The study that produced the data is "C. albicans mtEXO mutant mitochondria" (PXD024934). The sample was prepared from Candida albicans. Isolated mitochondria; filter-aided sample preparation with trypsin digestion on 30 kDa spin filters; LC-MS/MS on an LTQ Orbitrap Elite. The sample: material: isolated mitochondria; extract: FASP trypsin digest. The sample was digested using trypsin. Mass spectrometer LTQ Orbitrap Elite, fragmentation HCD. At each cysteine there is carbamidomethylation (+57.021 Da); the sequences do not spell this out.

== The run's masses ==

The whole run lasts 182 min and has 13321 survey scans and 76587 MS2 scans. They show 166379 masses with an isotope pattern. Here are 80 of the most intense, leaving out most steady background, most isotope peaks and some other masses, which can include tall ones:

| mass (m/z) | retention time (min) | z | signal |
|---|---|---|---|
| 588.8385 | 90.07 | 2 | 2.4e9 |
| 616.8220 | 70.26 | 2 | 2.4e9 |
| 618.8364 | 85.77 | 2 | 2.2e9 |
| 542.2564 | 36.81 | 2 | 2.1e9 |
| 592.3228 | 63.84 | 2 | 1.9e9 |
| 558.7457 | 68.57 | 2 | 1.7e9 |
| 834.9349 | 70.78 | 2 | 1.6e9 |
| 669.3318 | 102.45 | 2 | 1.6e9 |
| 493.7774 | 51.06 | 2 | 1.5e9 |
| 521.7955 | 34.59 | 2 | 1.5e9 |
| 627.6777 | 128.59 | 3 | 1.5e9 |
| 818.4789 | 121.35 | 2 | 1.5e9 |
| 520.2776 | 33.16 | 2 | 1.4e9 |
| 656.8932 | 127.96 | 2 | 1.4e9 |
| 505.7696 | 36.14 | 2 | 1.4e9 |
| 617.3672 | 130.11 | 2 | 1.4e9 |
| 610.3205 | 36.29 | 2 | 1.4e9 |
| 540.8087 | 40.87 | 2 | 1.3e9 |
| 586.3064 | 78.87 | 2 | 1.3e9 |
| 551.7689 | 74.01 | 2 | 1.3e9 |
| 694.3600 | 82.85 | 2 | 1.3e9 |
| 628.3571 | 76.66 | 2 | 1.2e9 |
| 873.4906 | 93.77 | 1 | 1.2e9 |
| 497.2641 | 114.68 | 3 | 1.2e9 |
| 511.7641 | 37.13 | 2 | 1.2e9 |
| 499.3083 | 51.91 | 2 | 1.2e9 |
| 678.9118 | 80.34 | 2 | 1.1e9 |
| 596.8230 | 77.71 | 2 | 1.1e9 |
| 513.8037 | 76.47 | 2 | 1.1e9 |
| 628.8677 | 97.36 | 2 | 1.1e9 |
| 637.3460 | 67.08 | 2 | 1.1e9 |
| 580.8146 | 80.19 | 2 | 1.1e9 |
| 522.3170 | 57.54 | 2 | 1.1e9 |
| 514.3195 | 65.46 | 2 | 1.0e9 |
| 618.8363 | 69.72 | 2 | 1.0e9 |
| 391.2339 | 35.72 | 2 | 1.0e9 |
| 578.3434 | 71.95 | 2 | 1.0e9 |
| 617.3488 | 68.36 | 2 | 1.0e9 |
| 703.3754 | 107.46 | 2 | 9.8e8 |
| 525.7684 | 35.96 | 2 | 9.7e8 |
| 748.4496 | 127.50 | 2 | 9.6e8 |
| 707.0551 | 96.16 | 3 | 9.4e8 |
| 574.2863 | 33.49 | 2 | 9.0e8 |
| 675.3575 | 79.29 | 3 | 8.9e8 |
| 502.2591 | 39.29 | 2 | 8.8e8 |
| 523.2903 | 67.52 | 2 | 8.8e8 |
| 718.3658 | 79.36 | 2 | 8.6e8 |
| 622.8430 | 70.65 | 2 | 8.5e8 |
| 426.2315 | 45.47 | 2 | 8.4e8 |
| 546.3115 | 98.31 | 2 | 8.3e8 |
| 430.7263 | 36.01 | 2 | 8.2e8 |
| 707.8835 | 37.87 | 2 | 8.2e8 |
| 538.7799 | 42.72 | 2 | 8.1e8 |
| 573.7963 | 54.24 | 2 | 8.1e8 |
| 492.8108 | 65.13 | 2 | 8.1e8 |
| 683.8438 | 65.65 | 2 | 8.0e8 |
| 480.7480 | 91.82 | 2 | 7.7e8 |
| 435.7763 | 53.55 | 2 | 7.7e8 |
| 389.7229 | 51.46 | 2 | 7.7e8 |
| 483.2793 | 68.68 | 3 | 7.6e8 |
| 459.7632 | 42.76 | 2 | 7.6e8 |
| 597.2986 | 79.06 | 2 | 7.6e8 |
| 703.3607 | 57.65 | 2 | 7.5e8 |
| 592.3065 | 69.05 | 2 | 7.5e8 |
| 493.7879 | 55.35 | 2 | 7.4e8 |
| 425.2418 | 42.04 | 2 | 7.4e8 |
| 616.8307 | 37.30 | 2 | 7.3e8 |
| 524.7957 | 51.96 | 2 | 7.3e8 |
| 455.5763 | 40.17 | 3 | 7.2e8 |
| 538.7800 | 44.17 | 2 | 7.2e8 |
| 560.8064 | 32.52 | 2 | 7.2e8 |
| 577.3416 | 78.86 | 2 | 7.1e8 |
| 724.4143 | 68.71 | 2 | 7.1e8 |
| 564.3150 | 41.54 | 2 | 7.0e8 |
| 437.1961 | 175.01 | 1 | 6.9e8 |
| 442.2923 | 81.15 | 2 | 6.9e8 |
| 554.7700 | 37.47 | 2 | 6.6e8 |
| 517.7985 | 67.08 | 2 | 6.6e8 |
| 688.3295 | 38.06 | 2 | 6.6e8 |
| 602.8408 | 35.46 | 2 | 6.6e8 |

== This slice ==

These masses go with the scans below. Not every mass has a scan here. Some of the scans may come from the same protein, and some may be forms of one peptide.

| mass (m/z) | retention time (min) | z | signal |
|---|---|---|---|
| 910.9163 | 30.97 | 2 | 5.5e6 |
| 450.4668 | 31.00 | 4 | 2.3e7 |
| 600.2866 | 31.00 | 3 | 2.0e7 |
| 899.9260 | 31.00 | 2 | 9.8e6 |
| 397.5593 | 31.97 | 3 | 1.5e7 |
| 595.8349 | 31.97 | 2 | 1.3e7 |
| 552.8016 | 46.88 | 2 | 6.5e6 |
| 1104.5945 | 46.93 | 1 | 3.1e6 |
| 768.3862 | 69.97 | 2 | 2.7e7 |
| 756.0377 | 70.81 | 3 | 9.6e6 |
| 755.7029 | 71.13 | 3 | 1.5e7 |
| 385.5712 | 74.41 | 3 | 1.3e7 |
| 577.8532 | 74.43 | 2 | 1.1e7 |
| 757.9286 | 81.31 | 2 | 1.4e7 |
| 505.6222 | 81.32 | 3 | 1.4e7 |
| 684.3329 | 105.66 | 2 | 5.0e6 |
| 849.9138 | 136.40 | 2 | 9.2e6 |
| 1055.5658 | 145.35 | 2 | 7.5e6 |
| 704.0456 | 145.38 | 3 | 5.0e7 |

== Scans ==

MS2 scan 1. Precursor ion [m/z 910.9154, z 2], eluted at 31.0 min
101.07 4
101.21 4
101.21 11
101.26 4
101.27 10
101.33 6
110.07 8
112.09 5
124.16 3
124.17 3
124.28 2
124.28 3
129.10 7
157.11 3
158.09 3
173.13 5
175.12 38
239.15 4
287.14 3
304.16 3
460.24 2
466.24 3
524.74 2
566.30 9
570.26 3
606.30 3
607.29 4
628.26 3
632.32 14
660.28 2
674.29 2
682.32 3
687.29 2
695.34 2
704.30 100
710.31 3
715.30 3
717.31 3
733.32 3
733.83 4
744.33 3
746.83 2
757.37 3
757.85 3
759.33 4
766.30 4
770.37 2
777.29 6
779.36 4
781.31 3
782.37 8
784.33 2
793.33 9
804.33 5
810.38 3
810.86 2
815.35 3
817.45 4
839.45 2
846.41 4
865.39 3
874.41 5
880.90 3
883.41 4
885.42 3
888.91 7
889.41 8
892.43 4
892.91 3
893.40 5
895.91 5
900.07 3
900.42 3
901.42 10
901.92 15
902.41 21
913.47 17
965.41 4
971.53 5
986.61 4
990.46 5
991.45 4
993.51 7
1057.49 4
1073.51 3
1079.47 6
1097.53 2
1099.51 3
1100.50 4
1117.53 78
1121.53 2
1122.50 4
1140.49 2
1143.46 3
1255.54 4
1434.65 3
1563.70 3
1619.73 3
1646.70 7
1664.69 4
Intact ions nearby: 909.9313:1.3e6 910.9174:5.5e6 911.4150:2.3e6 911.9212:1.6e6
Candidate peptides:
- SLQHTDPHSTEYVER + a sodium ion in place of a proton (+21.982 Da) (site open): probable, 90%
Assigned peaks: 704.30 (b(6)) | 1117.53 (y(9)) | 175.12 (y(1)) | 902.41 (parent-NH3^2+) | 901.92 (parent-H2O^2+) | 566.30 (y(4)) | 110.07 (immonium H) | 1646.70 (b(14)) | 112.09 (immonium R-NH3) | 173.13 (a(2)) | 779.36 (y(6)-NH3) | 1255.54 (b(11)) | 101.07 (immonium Q) | 759.33 (b(13)^2+) | 1100.50 (y(9)-NH3) | 883.41 (y(7)) | 157.11 (y(1)-H2O) | 628.26 (b(11)^2+) | 466.24 (b(4)) | 287.14 (y(2)-NH3) | 158.09 (y(1)-NH3) | 865.39 (y(7)-H2O) | 304.16 (y(2)) | 715.30 (internal PHSTEY) | 1099.51 (y(9)-H2O) | 815.35 (b(14)-NH3^2+) | 784.33 (b(7)-NH3) | 810.86 (y(13)^2+) | 746.83 (y(12)^2+) | 695.34 (y(5))

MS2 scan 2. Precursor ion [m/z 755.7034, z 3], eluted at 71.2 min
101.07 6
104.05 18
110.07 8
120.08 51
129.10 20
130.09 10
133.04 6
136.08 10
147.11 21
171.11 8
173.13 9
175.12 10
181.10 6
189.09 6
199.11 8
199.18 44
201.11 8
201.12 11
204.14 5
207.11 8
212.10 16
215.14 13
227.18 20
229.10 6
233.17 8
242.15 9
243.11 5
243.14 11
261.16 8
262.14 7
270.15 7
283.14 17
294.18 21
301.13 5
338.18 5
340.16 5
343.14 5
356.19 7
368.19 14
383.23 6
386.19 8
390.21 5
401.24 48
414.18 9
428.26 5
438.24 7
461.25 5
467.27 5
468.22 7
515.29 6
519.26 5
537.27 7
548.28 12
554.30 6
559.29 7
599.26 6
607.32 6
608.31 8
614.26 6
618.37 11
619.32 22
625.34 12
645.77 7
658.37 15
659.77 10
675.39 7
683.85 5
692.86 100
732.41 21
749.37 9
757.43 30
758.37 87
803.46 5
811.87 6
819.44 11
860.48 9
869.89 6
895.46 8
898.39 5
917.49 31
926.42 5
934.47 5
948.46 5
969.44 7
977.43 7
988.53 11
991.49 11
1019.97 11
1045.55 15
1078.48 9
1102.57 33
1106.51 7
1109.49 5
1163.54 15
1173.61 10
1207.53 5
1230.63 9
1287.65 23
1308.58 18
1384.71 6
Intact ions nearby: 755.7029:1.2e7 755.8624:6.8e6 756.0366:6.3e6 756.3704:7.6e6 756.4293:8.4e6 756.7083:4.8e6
Candidate peptides:
- LLTSLDNSITETSNNERDDK: probable, 90%
Assigned peaks: 199.18 (a(2)) | 147.11 (y(1)) | 129.10 (y(1)-H2O) | 227.18 (b(2)) | 1308.58 (y(11)) | 1019.97 (y(18)^2+) | 130.09 (y(1)-NH3) | 1078.48 (y(9)) | 262.14 (y(2)) | 969.44 (y(17)^2+) | 977.43 (y(8)) | 811.87 (y(14)^2+) | 189.09 (y(3)^2+) | 1207.53 (y(10))
Probably co-isolated: LSFGDGDSIASASQR [z=2] - 175.12 (y(1)) | 201.12 (b(2)) | 390.21 (y(3)) | 461.25 (y(4)) | 548.28 (y(5)) | 619.32 (y(6)) | 732.41 (y(7)) | 819.44 (y(8)) | 934.47 (y(9)) | 991.49 (y(10)) | 1106.51 (y(11)) | 1163.54 (y(12))

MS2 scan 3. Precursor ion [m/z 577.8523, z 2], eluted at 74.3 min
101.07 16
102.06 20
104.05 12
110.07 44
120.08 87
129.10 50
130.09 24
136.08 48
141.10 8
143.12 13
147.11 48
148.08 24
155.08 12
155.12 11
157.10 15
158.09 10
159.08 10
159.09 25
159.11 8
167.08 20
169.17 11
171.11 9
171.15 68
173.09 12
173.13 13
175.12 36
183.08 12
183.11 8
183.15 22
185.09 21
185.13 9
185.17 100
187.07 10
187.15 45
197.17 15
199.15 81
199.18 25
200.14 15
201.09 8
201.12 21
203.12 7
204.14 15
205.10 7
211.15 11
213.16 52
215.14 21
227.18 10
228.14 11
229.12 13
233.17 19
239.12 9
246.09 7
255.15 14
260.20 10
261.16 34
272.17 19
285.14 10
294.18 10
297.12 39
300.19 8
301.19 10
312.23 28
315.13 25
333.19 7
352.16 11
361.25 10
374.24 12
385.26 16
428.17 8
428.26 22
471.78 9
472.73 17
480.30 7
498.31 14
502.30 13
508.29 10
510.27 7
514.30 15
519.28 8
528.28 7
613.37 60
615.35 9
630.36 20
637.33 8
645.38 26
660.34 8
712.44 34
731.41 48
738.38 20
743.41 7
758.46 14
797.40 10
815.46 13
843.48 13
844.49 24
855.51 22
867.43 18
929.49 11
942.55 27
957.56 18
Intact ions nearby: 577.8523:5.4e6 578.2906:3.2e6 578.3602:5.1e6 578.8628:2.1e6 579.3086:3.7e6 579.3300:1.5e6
Candidate peptides:
- VLSPIFHTLK: confident, 99%
Assigned peaks: 185.17 (a(2)) | 120.08 (immonium F) | 213.16 (b(2)) | 129.10 (y(1)-H2O) | 147.11 (y(1)) | 110.07 (immonium H) | 942.55 (y(8)) | 645.38 (y(5)) | 130.09 (y(1)-NH3) | 428.26 (y(7)^2+) | 855.51 (y(7)) | 498.31 (y(4)) | 758.46 (y(6)) | 361.25 (y(3)) | 260.20 (y(2)) | 471.78 (y(8)^2+) | 300.19 (b(3)) | 480.30 (y(4)-H2O)
Probably co-isolated: VVLITGAGAGLGK [z=2] - 199.15 (b(2)) | 204.14 (y(2)) | 312.23 (b(3)) | 374.24 (y(4)) | 502.30 (y(6)) | 630.36 (y(8)) | 731.41 (y(9)) | 844.49 (y(10))

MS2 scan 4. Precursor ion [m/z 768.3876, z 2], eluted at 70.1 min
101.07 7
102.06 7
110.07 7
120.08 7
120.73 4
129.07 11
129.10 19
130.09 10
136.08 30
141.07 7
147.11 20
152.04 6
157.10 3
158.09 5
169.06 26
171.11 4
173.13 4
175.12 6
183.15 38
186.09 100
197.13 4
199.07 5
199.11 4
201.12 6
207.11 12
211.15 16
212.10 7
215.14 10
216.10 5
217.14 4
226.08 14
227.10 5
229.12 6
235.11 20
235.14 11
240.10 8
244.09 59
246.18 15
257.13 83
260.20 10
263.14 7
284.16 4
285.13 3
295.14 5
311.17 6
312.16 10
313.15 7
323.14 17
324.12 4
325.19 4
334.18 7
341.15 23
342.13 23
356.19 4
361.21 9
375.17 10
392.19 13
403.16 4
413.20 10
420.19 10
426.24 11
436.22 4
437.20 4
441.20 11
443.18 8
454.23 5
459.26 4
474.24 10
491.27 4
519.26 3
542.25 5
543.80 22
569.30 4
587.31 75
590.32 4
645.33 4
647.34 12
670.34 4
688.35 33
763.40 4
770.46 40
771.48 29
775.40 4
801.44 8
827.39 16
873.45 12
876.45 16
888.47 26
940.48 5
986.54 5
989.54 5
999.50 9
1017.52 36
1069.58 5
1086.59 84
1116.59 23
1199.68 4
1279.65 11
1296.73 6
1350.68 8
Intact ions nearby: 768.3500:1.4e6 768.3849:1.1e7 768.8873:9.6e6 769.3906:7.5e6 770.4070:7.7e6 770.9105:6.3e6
Candidate peptides:
- GQAYVESITPEDVK: confident, 99%
Assigned peaks: 186.09 (b(2)) | 257.13 (b(3)) | 587.31 (y(5)) | 1017.52 (y(9)) | 688.35 (y(6)) | 136.08 (immonium Y) | 888.47 (y(8)) | 169.06 (b(2)-NH3) | 342.13 (internal PED) | 1116.59 (y(10)) | 235.11 (internal AY) | 147.11 (y(1)) | 129.10 (y(1)-H2O) | 246.18 (y(2)) | 392.19 (a(4)) | 207.11 (internal AY-CO) | 1279.65 (y(11)) | 235.14 (internal YV-CO) | 441.20 (internal PEDV) | 215.14 (internal IT) | 130.09 (y(1)-NH3) | 420.19 (b(4)) | 999.50 (y(9)-H2O) | 361.21 (y(3)) | 801.44 (y(7)) | 1350.68 (y(12)) | 443.18 (internal TPED) | 240.10 (b(3)-NH3) | 334.18 (internal AYV) | 101.07 (immonium Q) | 102.06 (immonium E) | 263.14 (internal YV) | 201.12 (internal SI) | 229.12 (internal VE) | 227.10 (internal PE) | 158.09 (a(2)) | 173.13 (internal SI-CO) | 199.11 (internal TP) | 491.27 (a(5)) | 403.16 (b(4)-NH3) | 197.13 (internal IT-H2O) | 324.12 (internal PED-H2O) | 171.11 (internal TP-CO) | 569.30 (y(5)-H2O) | 436.22 (y(8)-NH3^2+) | 670.34 (y(6)-H2O) | 519.26 (b(5))

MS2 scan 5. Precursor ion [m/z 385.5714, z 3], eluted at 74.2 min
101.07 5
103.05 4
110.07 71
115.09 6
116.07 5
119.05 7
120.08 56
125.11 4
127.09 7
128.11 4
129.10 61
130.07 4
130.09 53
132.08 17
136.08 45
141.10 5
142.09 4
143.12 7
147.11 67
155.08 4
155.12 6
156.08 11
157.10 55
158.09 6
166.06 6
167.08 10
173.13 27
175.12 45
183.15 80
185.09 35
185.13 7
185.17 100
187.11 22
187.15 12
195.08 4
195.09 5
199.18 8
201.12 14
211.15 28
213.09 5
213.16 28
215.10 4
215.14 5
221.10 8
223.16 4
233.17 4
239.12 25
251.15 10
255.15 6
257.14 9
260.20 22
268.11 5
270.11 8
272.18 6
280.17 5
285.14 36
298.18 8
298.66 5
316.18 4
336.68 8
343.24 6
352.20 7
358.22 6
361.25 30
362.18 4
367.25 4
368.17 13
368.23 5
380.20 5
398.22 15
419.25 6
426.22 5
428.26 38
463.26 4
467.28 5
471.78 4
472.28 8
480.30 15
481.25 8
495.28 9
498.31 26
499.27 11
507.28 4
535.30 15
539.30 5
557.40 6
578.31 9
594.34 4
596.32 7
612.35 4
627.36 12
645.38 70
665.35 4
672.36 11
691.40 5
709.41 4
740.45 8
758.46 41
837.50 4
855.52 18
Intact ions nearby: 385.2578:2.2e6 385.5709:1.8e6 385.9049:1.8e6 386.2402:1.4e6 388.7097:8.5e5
The same neutral mass as scan 3, in a different charge state and at about the same time. Shared peaks include scan 3's y(2), y(3), y(4), y(5), y(6), y(7), y(7)^2+ and y(8)^2+.
Candidate peptides:
- VLSPIFHTLK: confident, 99%
Assigned peaks: 185.17 (a(2)) | 183.15 (internal PI-CO) | 110.07 (immonium H) | 645.38 (y(5)) | 147.11 (y(1)) | 129.10 (y(1)-H2O) | 120.08 (immonium F) | 157.10 (internal SP-CO) | 130.09 (y(1)-NH3) | 758.46 (y(6)) | 428.26 (y(7)^2+) | 285.14 (internal FH) | 185.09 (internal SP) | 361.25 (y(3)) | 211.15 (internal PI) | 213.16 (b(2)) | 173.13 (internal LS-CO) | 498.31 (y(4)) | 239.12 (internal HT) | 260.20 (y(2)) | 855.52 (y(7)) | 480.30 (y(4)-H2O) | 398.22 (internal IFH) | 201.12 (internal LS) | 187.15 (internal TL-CO) | 627.36 (y(5)-H2O) | 499.27 (internal IFHT) | 167.08 (internal SP-H2O) | 257.14 (internal FH-CO) | 495.28 (internal PIFH) | 221.10 (internal HT-H2O) | 298.18 (internal LSP) | 740.45 (y(6)-H2O) | 596.32 (internal PIFHT) | 352.20 (internal HTL) | 358.22 (internal PIF) | 419.25 (y(7)-H2O^2+) | 343.24 (y(3)-H2O) | 280.17 (internal LSP-H2O) | 215.14 (internal TL) | 709.41 (internal PIFHTL) | 837.50 (y(7)-H2O) | 471.78 (y(8)^2+)

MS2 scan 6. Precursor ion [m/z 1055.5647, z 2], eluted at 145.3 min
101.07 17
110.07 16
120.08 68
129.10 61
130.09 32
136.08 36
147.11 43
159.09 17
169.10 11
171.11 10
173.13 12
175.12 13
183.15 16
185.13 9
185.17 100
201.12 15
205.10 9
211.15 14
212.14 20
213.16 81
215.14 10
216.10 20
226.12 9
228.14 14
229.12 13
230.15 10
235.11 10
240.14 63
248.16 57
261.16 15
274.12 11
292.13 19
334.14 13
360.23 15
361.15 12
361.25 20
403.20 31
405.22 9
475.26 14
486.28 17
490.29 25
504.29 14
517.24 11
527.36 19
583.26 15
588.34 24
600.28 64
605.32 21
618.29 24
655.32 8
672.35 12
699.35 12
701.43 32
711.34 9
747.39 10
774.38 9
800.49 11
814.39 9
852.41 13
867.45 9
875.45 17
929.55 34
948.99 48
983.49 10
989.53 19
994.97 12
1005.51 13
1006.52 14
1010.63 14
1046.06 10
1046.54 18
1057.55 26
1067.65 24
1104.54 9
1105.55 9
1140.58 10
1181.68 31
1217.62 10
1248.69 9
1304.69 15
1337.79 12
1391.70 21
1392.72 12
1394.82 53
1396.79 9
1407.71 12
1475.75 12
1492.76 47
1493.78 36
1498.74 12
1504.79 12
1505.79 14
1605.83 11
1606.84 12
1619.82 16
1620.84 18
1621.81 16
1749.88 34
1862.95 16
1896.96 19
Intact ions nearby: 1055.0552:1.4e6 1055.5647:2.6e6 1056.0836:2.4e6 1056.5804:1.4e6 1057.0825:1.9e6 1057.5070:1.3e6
Candidate peptides:
- VIFGSITSSIDRLDDELTK isolated at M+1: confident, 99%
Assigned peaks: 185.17 (a(2)) | 213.16 (b(2)) | 120.08 (immonium F) | 129.10 (y(1)-H2O) | 248.16 (y(2)) | 948.99 (y(17)^2+) | 1492.76 (y(13)) | 147.11 (y(1)) | 1749.88 (y(16)) | 130.09 (y(1)-NH3) | 490.29 (y(4)) | 1391.70 (y(12)) | 605.32 (y(5)) | 361.25 (y(3)) | 1896.96 (y(17)) | 989.53 (y(8)) | 292.13 (internal FGS) | 1046.54 (parent-NH3^2+) | 486.28 (b(5)-H2O) | 875.45 (y(16)^2+) | 1619.82 (b(15)) | 201.12 (internal SI) | 261.16 (internal IF) | 360.23 (b(3)) | 1304.69 (y(11)) | 504.29 (b(5)) | 1505.79 (b(14) isotope) | 1005.51 (y(18)^2+) | 229.12 (internal ID) | 1606.84 (y(14) isotope) | 1475.75 (y(13)-NH3) | 173.13 (internal SI-CO) | 1504.79 (b(14)) | 1605.83 (y(14)) | 215.14 (internal IT) | 230.15 (y(2)-H2O) | 1217.62 (y(10)) | 1046.06 (parent-H2O^2+) | 1105.55 (y(9) isotope) | 405.22 (internal IFGS) | 1104.54 (y(9)) | 205.10 (internal FG)

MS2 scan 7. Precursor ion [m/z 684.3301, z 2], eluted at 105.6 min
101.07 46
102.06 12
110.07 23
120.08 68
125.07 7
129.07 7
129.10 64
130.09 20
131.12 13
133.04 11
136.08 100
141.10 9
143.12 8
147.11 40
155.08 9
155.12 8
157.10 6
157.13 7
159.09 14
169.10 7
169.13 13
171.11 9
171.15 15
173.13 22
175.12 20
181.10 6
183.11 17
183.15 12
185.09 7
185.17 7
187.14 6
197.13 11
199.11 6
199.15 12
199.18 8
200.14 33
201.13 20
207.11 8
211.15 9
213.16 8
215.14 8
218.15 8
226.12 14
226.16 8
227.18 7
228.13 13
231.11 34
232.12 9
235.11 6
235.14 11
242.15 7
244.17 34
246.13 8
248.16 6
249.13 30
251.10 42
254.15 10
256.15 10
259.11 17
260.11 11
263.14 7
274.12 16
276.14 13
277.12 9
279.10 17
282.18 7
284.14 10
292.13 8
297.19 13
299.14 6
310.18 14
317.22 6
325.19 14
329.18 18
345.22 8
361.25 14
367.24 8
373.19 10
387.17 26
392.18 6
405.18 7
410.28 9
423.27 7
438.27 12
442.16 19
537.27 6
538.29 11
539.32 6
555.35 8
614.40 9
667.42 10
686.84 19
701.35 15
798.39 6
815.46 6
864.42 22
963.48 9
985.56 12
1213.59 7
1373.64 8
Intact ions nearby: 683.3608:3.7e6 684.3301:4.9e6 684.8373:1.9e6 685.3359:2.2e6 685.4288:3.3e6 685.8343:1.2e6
Candidate peptides:
- EFQVYYDLYK: confident, 99%
Assigned peaks: 136.08 (immonium Y) | 120.08 (immonium F) | 129.10 (y(1)-H2O) | 101.07 (immonium Q) | 147.11 (y(1)) | 249.13 (a(2)) | 387.17 (b(3)-H2O) | 864.42 (y(6)) | 130.09 (y(1)-NH3) | 442.16 (internal YYD) | 259.11 (b(2)-H2O) | 701.35 (y(5)) | 310.18 (y(2)) | 102.06 (a(1)) | 538.29 (y(4)) | 277.12 (b(2)) | 963.48 (y(7)) | 423.27 (y(3)) | 405.18 (b(3)) | 392.18 (internal YDL) | 537.27 (y(8)-H2O^2+)

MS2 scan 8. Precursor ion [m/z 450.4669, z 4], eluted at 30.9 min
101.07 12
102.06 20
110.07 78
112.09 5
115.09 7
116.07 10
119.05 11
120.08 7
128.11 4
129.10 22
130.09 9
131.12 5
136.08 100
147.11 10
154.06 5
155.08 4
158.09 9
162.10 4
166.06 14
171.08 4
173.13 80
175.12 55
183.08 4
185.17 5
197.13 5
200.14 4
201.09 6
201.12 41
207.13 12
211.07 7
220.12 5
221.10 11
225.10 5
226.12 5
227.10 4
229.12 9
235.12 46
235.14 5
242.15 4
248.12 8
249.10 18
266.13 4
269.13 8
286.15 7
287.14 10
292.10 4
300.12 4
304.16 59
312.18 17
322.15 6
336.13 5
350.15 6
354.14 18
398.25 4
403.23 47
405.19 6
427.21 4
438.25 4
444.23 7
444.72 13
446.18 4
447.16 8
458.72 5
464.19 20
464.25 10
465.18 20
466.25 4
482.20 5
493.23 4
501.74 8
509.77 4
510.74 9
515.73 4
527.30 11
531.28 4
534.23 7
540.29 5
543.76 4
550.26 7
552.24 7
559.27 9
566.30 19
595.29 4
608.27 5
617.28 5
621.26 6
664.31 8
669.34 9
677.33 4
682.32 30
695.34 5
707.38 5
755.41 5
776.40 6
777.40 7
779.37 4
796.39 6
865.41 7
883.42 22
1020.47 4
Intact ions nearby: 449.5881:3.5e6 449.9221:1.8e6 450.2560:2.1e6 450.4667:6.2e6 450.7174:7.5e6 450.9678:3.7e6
Compared with scan 1, this peptide measures about 21.98 Da lighter. Recurring here: that scan's b(4), y(1), y(2), y(4), y(5) and y(7). Shifted by that mass, divided by the ion's charge: scan 1's b(6) to 682.32, b(11)^2+ to 617.28.
Candidate peptides:
- SLQHTDPHSTEYVER: confident, 99%
Assigned peaks: 136.08 (immonium Y) | 173.13 (a(2)) | 110.07 (immonium H) | 304.16 (y(2)) | 175.12 (y(1)) | 403.23 (y(3)) | 235.12 (internal PH) | 201.12 (b(2)) | 682.32 (b(6)) | 883.42 (y(7)) | 102.06 (immonium E) | 566.30 (y(4)) | 354.14 (internal HTD) | 207.13 (internal PH-CO) | 101.07 (immonium Q) | 287.14 (y(2)-NH3) | 559.27 (y(9)^2+) | 510.74 (y(8)^2+) | 158.09 (y(1)-NH3) | 229.12 (internal VE) | 664.31 (b(6)-H2O) | 501.74 (y(8)-H2O^2+) | 552.24 (internal PHSTE) | 865.41 (y(7)-H2O) | 550.26 (b(5)-NH3) | 286.15 (y(2)-H2O) | 350.15 (internal DPH) | 796.39 (y(6)) | 322.15 (internal PHS) | 608.27 (b(11)-H2O^2+) | 482.20 (internal QHTD) | 458.72 (b(8)^2+) | 617.28 (b(11)^2+) | 225.10 (internal HS) | 336.13 (internal HTD-H2O) | 112.09 (immonium R-NH3) | 695.34 (y(5)) | 466.25 (b(4)) | 242.15 (internal LQ) | 677.33 (y(5)-H2O) | 266.13 (internal QH) | 438.25 (a(4)) | 543.76 (b(10)-H2O^2+) | 779.37 (b(7)) | 493.23 (b(9)-H2O^2+)

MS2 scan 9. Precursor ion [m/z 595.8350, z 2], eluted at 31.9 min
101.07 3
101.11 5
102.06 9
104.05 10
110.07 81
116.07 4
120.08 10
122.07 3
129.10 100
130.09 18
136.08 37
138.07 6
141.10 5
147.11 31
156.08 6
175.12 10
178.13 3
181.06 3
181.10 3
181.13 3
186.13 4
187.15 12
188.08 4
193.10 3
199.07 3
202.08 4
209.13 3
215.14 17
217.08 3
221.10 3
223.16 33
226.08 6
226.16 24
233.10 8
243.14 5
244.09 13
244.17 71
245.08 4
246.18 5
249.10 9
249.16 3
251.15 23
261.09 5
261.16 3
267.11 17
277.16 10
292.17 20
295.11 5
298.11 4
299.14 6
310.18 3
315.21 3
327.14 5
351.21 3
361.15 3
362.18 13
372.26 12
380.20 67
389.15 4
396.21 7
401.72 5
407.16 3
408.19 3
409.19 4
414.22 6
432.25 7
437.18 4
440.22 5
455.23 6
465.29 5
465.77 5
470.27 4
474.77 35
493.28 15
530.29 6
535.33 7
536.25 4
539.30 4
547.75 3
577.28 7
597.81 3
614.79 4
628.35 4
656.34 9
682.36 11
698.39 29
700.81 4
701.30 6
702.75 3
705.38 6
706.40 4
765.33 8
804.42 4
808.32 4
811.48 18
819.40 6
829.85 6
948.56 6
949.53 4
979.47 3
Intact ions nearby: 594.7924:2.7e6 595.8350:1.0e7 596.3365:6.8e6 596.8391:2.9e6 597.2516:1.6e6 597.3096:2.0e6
Candidate peptides:
- LEHIYYKPK: confident, 99%
Assigned peaks: 129.10 (y(1)-H2O) | 110.07 (immonium H) | 244.17 (y(2)) | 380.20 (b(3)) | 136.08 (immonium Y) | 474.77 (y(7)^2+) | 223.16 (internal HI-CO) | 147.11 (y(1)) | 698.39 (y(5)) | 226.16 (y(2)-H2O) | 251.15 (internal HI) | 292.17 (internal YK) | 130.09 (y(1)-NH3) | 811.48 (y(6)) | 267.11 (internal EH) | 215.14 (a(2)) | 493.28 (b(4)) | 362.18 (b(3)-H2O) | 372.26 (y(3)) | 277.16 (internal IY) | 102.06 (immonium E) | 249.10 (internal EH-H2O) | 656.34 (b(5)) | 535.33 (y(4)) | 577.28 (internal HIYY) | 299.14 (internal YY-CO) | 455.23 (internal YYK) | 414.22 (internal HIY) | 819.40 (b(6)) | 530.29 (y(8)-H2O^2+) | 465.29 (a(4)) | 243.14 (b(2)) | 327.14 (internal YY) | 440.22 (internal IYY) | 101.11 (immonium K) | 539.30 (y(8)^2+) | 628.35 (a(5)) | 249.16 (internal IY-CO)

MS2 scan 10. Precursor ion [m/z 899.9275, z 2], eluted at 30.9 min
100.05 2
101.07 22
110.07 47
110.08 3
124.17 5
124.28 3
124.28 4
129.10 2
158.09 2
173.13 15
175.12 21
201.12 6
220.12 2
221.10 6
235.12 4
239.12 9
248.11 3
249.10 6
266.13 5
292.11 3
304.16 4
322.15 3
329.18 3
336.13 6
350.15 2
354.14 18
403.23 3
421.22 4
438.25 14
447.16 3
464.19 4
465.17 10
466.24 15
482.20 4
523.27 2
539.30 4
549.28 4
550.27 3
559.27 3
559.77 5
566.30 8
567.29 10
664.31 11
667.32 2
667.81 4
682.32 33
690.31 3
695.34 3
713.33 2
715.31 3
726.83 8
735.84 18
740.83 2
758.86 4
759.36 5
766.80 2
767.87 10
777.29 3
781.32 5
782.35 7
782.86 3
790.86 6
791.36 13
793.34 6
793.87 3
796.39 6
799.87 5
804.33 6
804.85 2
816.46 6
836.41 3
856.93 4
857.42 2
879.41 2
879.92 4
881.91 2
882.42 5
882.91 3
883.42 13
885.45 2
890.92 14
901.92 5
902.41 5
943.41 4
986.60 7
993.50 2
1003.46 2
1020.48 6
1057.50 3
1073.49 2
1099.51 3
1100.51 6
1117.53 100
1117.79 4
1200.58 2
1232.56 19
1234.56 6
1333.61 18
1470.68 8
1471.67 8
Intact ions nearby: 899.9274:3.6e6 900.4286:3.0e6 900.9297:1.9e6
Same neutral mass as scan 8, at another charge and at about the same time. Recurring here: scan 8's y(1), y(2), y(3), y(4), y(5), y(6), y(7) and y(9)^2+.
Candidate peptides:
- SLQHTDPHSTEYVER: confident, 99%
Assigned peaks: 1117.53 (y(9)) | 110.07 (immonium H) | 682.32 (b(6)) | 101.07 (immonium Q) | 175.12 (y(1)) | 1232.56 (y(10)) | 354.14 (internal HTD) | 1333.61 (y(11)) | 735.84 (y(12)^2+) | 173.13 (a(2)) | 466.24 (b(4)) | 890.92 (parent-H2O^2+) | 438.25 (a(4)) | 883.42 (y(7)) | 791.36 (y(13)-NH3^2+) | 664.31 (b(6)-H2O) | 567.29 (b(5)) | 239.12 (internal HT) | 566.30 (y(4)) | 1470.68 (y(12)) | 726.83 (y(12)-H2O^2+) | 201.12 (b(2)) | 221.10 (internal HT-H2O) | 1100.51 (y(9)-NH3) | 336.13 (internal HTD-H2O) | 1020.48 (y(8)) | 790.86 (y(13)-H2O^2+) | 796.39 (y(6)) | 266.13 (internal QH) | 799.87 (y(13)^2+) | 549.28 (b(5)-H2O) | 304.16 (y(2)) | 235.12 (internal PH) | 539.30 (a(5)) | 482.20 (internal QHTD) | 403.23 (y(3)) | 695.34 (y(5)) | 559.27 (y(9)^2+) | 550.27 (b(5)-NH3) | 1099.51 (y(9)-H2O) | 329.18 (b(3)) | 715.31 (internal PHSTEY) | 690.31 (b(12)-NH3^2+) | 322.15 (internal PHS) | 667.32 (y(11)^2+) | 350.15 (internal DPH) | 158.09 (y(1)-NH3) | 1003.46 (b(9))

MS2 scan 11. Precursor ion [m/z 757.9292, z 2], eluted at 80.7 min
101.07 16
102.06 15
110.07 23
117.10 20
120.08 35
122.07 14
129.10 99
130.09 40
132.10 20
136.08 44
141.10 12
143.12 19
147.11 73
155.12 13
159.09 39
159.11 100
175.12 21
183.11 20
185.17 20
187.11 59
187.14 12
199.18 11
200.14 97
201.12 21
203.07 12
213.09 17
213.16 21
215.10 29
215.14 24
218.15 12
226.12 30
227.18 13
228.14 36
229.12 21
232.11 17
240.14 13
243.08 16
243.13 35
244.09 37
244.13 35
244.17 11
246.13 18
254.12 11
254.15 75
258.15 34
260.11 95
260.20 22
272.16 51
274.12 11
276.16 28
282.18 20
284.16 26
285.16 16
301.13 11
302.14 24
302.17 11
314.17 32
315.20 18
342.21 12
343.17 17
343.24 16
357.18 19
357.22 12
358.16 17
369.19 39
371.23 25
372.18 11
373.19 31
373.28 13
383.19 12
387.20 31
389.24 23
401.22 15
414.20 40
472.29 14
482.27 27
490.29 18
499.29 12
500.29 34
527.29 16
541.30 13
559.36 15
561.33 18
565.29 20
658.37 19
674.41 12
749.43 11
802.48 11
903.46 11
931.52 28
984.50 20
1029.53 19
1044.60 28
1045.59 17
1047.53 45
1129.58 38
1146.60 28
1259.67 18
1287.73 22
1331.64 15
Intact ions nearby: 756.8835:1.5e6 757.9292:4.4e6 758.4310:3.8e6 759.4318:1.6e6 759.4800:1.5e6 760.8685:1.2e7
Candidate peptides:
- NIDKLEQIATLEK: confident, 99%
Assigned peaks: 129.10 (y(1)-H2O) | 200.14 (a(2)) | 147.11 (y(1)) | 130.09 (y(1)-NH3) | 228.14 (b(2)) | 258.15 (y(2)-H2O) | 931.52 (y(8)) | 1044.60 (y(9)) | 276.16 (y(2)) | 371.23 (y(3)-H2O) | 389.24 (y(3)) | 1287.73 (y(11)) | 490.29 (y(4)) | 561.33 (y(5)) | 343.17 (b(3)) | 101.07 (immonium Q) | 102.06 (immonium E) | 674.41 (y(6)) | 802.48 (y(7))

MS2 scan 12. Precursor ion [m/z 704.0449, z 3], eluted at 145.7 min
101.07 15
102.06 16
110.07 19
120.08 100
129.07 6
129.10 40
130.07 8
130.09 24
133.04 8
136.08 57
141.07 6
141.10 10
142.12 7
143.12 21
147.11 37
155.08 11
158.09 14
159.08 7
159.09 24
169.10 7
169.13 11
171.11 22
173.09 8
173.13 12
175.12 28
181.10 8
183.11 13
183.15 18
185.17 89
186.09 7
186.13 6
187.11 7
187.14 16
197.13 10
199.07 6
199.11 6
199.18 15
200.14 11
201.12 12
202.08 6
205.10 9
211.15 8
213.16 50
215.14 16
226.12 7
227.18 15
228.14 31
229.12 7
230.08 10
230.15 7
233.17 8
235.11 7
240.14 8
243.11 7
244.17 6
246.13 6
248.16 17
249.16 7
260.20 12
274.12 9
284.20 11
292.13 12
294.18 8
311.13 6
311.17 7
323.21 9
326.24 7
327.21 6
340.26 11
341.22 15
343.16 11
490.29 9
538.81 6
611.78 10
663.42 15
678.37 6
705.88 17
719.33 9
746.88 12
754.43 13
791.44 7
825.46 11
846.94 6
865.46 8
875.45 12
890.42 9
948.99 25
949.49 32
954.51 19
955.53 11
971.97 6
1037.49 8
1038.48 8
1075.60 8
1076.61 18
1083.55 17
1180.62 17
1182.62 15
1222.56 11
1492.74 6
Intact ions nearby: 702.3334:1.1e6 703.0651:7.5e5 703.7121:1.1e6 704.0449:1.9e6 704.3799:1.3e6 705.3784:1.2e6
Candidate peptides:
- VIFGSITSSIDRLDDELTK isolated at M+1: probable, 90%
Assigned peaks: 120.08 (immonium F) | 185.17 (a(2)) | 213.16 (b(2)) | 129.10 (y(1)-H2O) | 147.11 (y(1)) | 949.49 (y(17)^2+ isotope) | 948.99 (y(17)^2+) | 130.09 (y(1)-NH3) | 248.16 (y(2)) | 102.06 (immonium E) | 292.13 (internal FGS) | 875.45 (y(16)^2+) | 746.88 (y(13)^2+) | 490.29 (y(4)) | 274.12 (internal FGS-H2O) | 230.15 (y(2)-H2O) | 846.94 (y(15)^2+)

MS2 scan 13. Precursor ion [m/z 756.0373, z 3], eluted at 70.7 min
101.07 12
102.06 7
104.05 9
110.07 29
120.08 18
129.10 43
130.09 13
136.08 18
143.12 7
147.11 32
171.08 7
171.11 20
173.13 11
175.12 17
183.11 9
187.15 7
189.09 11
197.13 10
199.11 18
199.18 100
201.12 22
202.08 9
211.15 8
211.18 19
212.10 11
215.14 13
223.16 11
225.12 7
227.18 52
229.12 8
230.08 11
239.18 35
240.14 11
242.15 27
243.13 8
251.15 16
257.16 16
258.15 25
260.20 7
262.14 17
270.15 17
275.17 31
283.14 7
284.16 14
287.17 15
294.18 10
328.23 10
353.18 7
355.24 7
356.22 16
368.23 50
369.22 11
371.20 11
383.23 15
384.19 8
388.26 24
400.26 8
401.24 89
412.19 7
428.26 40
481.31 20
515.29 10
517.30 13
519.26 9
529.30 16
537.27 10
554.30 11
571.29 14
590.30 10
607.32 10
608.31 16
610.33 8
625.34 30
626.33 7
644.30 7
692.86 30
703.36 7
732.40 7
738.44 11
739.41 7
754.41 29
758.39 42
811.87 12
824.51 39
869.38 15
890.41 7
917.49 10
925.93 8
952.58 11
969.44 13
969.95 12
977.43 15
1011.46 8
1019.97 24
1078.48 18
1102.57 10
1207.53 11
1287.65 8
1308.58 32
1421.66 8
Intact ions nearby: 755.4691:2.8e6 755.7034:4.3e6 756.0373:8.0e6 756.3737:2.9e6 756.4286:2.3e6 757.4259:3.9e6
Candidate peptides:
- LLTSLDNSITETSNNERDDK isolated at M+1: confident, 99%
Assigned peaks: 199.18 (a(2)) | 227.18 (b(2)) | 129.10 (y(1)-H2O) | 147.11 (y(1)) | 1308.58 (y(11)) | 1019.97 (y(18)^2+) | 1078.48 (y(9)) | 262.14 (y(2)) | 869.38 (y(15)^2+) | 977.43 (y(8)) | 969.44 (y(17)^2+) | 130.09 (y(1)-NH3) | 811.87 (y(14)^2+) | 189.09 (y(3)^2+) | 1207.53 (y(10)) | 328.23 (b(3)) | 925.93 (y(16)^2+) | 1421.66 (y(12)) | 1011.46 (y(18)-NH3^2+) | 890.41 (y(7)) | 102.06 (immonium E) | 644.30 (y(5)-H2O) | 739.41 (b(7)-H2O)

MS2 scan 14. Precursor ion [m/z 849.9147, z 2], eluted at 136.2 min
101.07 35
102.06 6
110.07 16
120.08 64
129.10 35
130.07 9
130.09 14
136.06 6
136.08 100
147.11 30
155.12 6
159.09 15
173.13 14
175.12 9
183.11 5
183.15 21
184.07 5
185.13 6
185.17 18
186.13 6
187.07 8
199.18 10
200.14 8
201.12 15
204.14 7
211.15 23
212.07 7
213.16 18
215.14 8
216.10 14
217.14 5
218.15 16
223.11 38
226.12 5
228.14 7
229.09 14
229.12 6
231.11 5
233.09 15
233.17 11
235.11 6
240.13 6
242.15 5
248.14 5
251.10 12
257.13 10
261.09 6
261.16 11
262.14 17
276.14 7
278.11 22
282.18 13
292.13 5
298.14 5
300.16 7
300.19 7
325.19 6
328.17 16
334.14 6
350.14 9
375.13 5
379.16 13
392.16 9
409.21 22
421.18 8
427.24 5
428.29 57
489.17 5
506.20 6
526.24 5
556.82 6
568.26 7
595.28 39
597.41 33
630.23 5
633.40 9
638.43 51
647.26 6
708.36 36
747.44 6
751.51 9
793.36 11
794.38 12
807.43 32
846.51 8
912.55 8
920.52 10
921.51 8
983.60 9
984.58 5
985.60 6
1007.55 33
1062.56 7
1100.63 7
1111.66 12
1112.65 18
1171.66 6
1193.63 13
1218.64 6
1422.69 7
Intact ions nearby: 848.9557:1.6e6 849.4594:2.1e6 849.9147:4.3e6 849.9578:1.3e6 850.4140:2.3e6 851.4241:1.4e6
Candidate peptides:
- YNNNWSIVLGEFDK: confident, 99%
Assigned peaks: 136.08 (immonium Y) | 120.08 (immonium F) | 595.28 (y(5)) | 708.36 (y(6)) | 129.10 (y(1)-H2O) | 1007.55 (y(9)) | 807.43 (y(7)) | 147.11 (y(1)) | 409.21 (y(3)) | 278.11 (b(2)) | 262.14 (y(2)) | 159.09 (immonium W) | 130.09 (y(1)-NH3) | 282.18 (internal SIV-H2O) | 1193.63 (y(10)) | 920.52 (y(8)) | 392.16 (b(3)) | 300.16 (internal LGE) | 300.19 (internal SIV) | 102.06 (immonium E) | 261.09 (b(2)-NH3) | 334.14 (internal GEF) | 506.20 (b(4)) | 489.17 (b(4)-NH3) | 375.13 (b(3)-NH3)

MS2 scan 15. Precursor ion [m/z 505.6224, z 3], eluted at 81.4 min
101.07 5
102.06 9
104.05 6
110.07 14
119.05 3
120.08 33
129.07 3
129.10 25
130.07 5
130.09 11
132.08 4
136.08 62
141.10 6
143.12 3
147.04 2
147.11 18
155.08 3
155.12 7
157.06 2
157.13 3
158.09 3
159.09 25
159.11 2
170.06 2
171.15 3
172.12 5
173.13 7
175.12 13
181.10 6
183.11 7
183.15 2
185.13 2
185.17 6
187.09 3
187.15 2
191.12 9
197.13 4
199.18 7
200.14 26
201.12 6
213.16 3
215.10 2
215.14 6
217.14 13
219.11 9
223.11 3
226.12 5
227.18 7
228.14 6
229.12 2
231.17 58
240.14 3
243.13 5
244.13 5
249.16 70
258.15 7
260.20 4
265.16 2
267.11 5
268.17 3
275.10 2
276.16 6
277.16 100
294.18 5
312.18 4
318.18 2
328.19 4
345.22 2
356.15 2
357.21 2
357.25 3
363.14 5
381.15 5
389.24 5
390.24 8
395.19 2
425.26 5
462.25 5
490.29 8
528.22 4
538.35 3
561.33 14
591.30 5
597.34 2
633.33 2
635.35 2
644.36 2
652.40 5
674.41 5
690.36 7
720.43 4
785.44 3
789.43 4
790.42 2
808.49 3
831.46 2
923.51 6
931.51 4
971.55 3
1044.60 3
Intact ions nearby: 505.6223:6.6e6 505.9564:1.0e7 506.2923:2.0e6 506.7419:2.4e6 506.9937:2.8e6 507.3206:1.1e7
The same neutral mass as scan 11, at another charge. Recurring here: that scan's y(1), y(2), y(3), y(4), y(5), y(6), y(8) and y(9).
Candidate peptides:
- NIDKLEQIATLEK: probable, 90%
Assigned peaks: 200.14 (a(2)) | 129.10 (y(1)-H2O) | 147.11 (y(1)) | 561.33 (y(5)) | 130.09 (y(1)-NH3) | 102.06 (immonium E) | 490.29 (y(4)) | 258.15 (y(2)-H2O) | 276.16 (y(2)) | 228.14 (b(2)) | 101.07 (immonium Q) | 674.41 (y(6)) | 389.24 (y(3)) | 931.51 (y(8)) | 785.44 (y(7)-NH3) | 1044.60 (y(9)) | 644.36 (y(11)^2+) | 635.35 (y(11)-H2O^2+)

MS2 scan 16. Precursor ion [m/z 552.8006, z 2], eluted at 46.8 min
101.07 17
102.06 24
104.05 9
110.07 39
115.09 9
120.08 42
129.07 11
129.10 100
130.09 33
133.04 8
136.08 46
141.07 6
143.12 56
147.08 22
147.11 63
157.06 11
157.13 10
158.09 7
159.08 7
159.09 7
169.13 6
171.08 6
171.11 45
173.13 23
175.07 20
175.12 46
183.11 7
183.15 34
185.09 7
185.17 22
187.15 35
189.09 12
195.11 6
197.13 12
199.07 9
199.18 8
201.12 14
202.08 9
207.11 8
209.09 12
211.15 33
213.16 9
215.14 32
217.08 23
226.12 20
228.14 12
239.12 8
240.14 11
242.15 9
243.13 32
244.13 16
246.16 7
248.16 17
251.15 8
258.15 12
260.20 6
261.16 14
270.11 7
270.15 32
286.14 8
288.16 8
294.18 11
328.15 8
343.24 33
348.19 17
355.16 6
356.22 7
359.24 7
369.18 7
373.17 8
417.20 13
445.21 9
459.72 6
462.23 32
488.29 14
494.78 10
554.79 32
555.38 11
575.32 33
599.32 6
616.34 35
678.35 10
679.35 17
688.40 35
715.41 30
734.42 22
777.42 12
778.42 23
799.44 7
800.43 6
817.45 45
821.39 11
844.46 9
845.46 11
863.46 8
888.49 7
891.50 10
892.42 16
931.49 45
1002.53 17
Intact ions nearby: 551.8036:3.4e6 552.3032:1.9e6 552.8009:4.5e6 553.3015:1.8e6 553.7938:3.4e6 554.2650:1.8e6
Candidate peptides:
- SSIEIINSNK: confident, 99%
Assigned peaks: 129.10 (y(1)-H2O) | 147.11 (y(1)) | 817.45 (y(7)) | 688.40 (y(6)) | 575.32 (y(5)) | 130.09 (y(1)-NH3) | 462.23 (y(4)) | 270.15 (b(3)-H2O) | 102.06 (immonium E) | 147.08 (a(2)) | 175.07 (b(2)) | 348.19 (y(3)) | 244.13 (y(2)-NH3) | 261.16 (y(2)) | 417.20 (b(4)) | 157.06 (b(2)-H2O) | 445.21 (y(4)-NH3) | 288.16 (b(3)) | 799.44 (y(7)-H2O) | 356.22 (internal IEI)
Probably co-isolated: VASEVQELAR [z=2] - 171.11 (b(2)) | 175.12 (y(1)) | 246.16 (y(2)) | 258.15 (b(3)) | 359.24 (y(3)) | 488.29 (y(4)) | 616.34 (y(5)) | 715.41 (y(6)) | 844.46 (y(7)) | 931.49 (y(8)) | 1002.53 (y(9))

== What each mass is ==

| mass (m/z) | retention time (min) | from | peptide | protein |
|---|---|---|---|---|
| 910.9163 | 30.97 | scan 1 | SLQHTDPHSTEYVER plus a sodium ion in place of a proton (+21.982 Da), site not determined | NIP1 |
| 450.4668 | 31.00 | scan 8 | SLQHTDPHSTEYVER | NIP1 |
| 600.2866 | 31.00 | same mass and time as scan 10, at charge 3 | SLQHTDPHSTEYVER | NIP1 |
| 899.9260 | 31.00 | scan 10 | SLQHTDPHSTEYVER | NIP1 |
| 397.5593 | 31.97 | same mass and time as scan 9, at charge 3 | LEHIYYKPK | NIP1 |
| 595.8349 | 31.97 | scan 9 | LEHIYYKPK | NIP1 |
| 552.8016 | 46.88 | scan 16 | SSIEIINSNK | NIP1 |
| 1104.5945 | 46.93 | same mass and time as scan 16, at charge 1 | SSIEIINSNK | NIP1 |
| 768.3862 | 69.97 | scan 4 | GQAYVESITPEDVK | NIP1 |
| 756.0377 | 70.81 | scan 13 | LLTSLDNSITETSNNERDDK isolated at M+1 | NIP1 |
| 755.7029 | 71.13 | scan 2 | LLTSLDNSITETSNNERDDK | NIP1 |
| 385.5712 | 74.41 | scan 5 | VLSPIFHTLK | NIP1 |
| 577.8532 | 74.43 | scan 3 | VLSPIFHTLK | NIP1 |
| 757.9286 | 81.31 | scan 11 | NIDKLEQIATLEK | NIP1 |
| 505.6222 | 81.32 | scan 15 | NIDKLEQIATLEK | NIP1 |
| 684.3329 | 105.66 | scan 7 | EFQVYYDLYK | NIP1 |
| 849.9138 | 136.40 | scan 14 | YNNNWSIVLGEFDK | NIP1 |
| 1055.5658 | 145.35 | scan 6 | VIFGSITSSIDRLDDELTK isolated at M+1 | NIP1 |
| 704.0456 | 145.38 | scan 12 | VIFGSITSSIDRLDDELTK isolated at M+1 | NIP1 |

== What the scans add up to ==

- Scans 1, 2, 3, 4, 5, 6, 7, 8, 9, 10, 11, 12, 13, 14, 15 and 16: 10 peptides of Eukaryotic translation initiation factor 3 subunit C (NIP1, Q5AML1). These scans cover residues 109-132, 154-173, 196-205, 247-256, 266-278, 364-397, 411-424 and 438-446 of its 874 residues.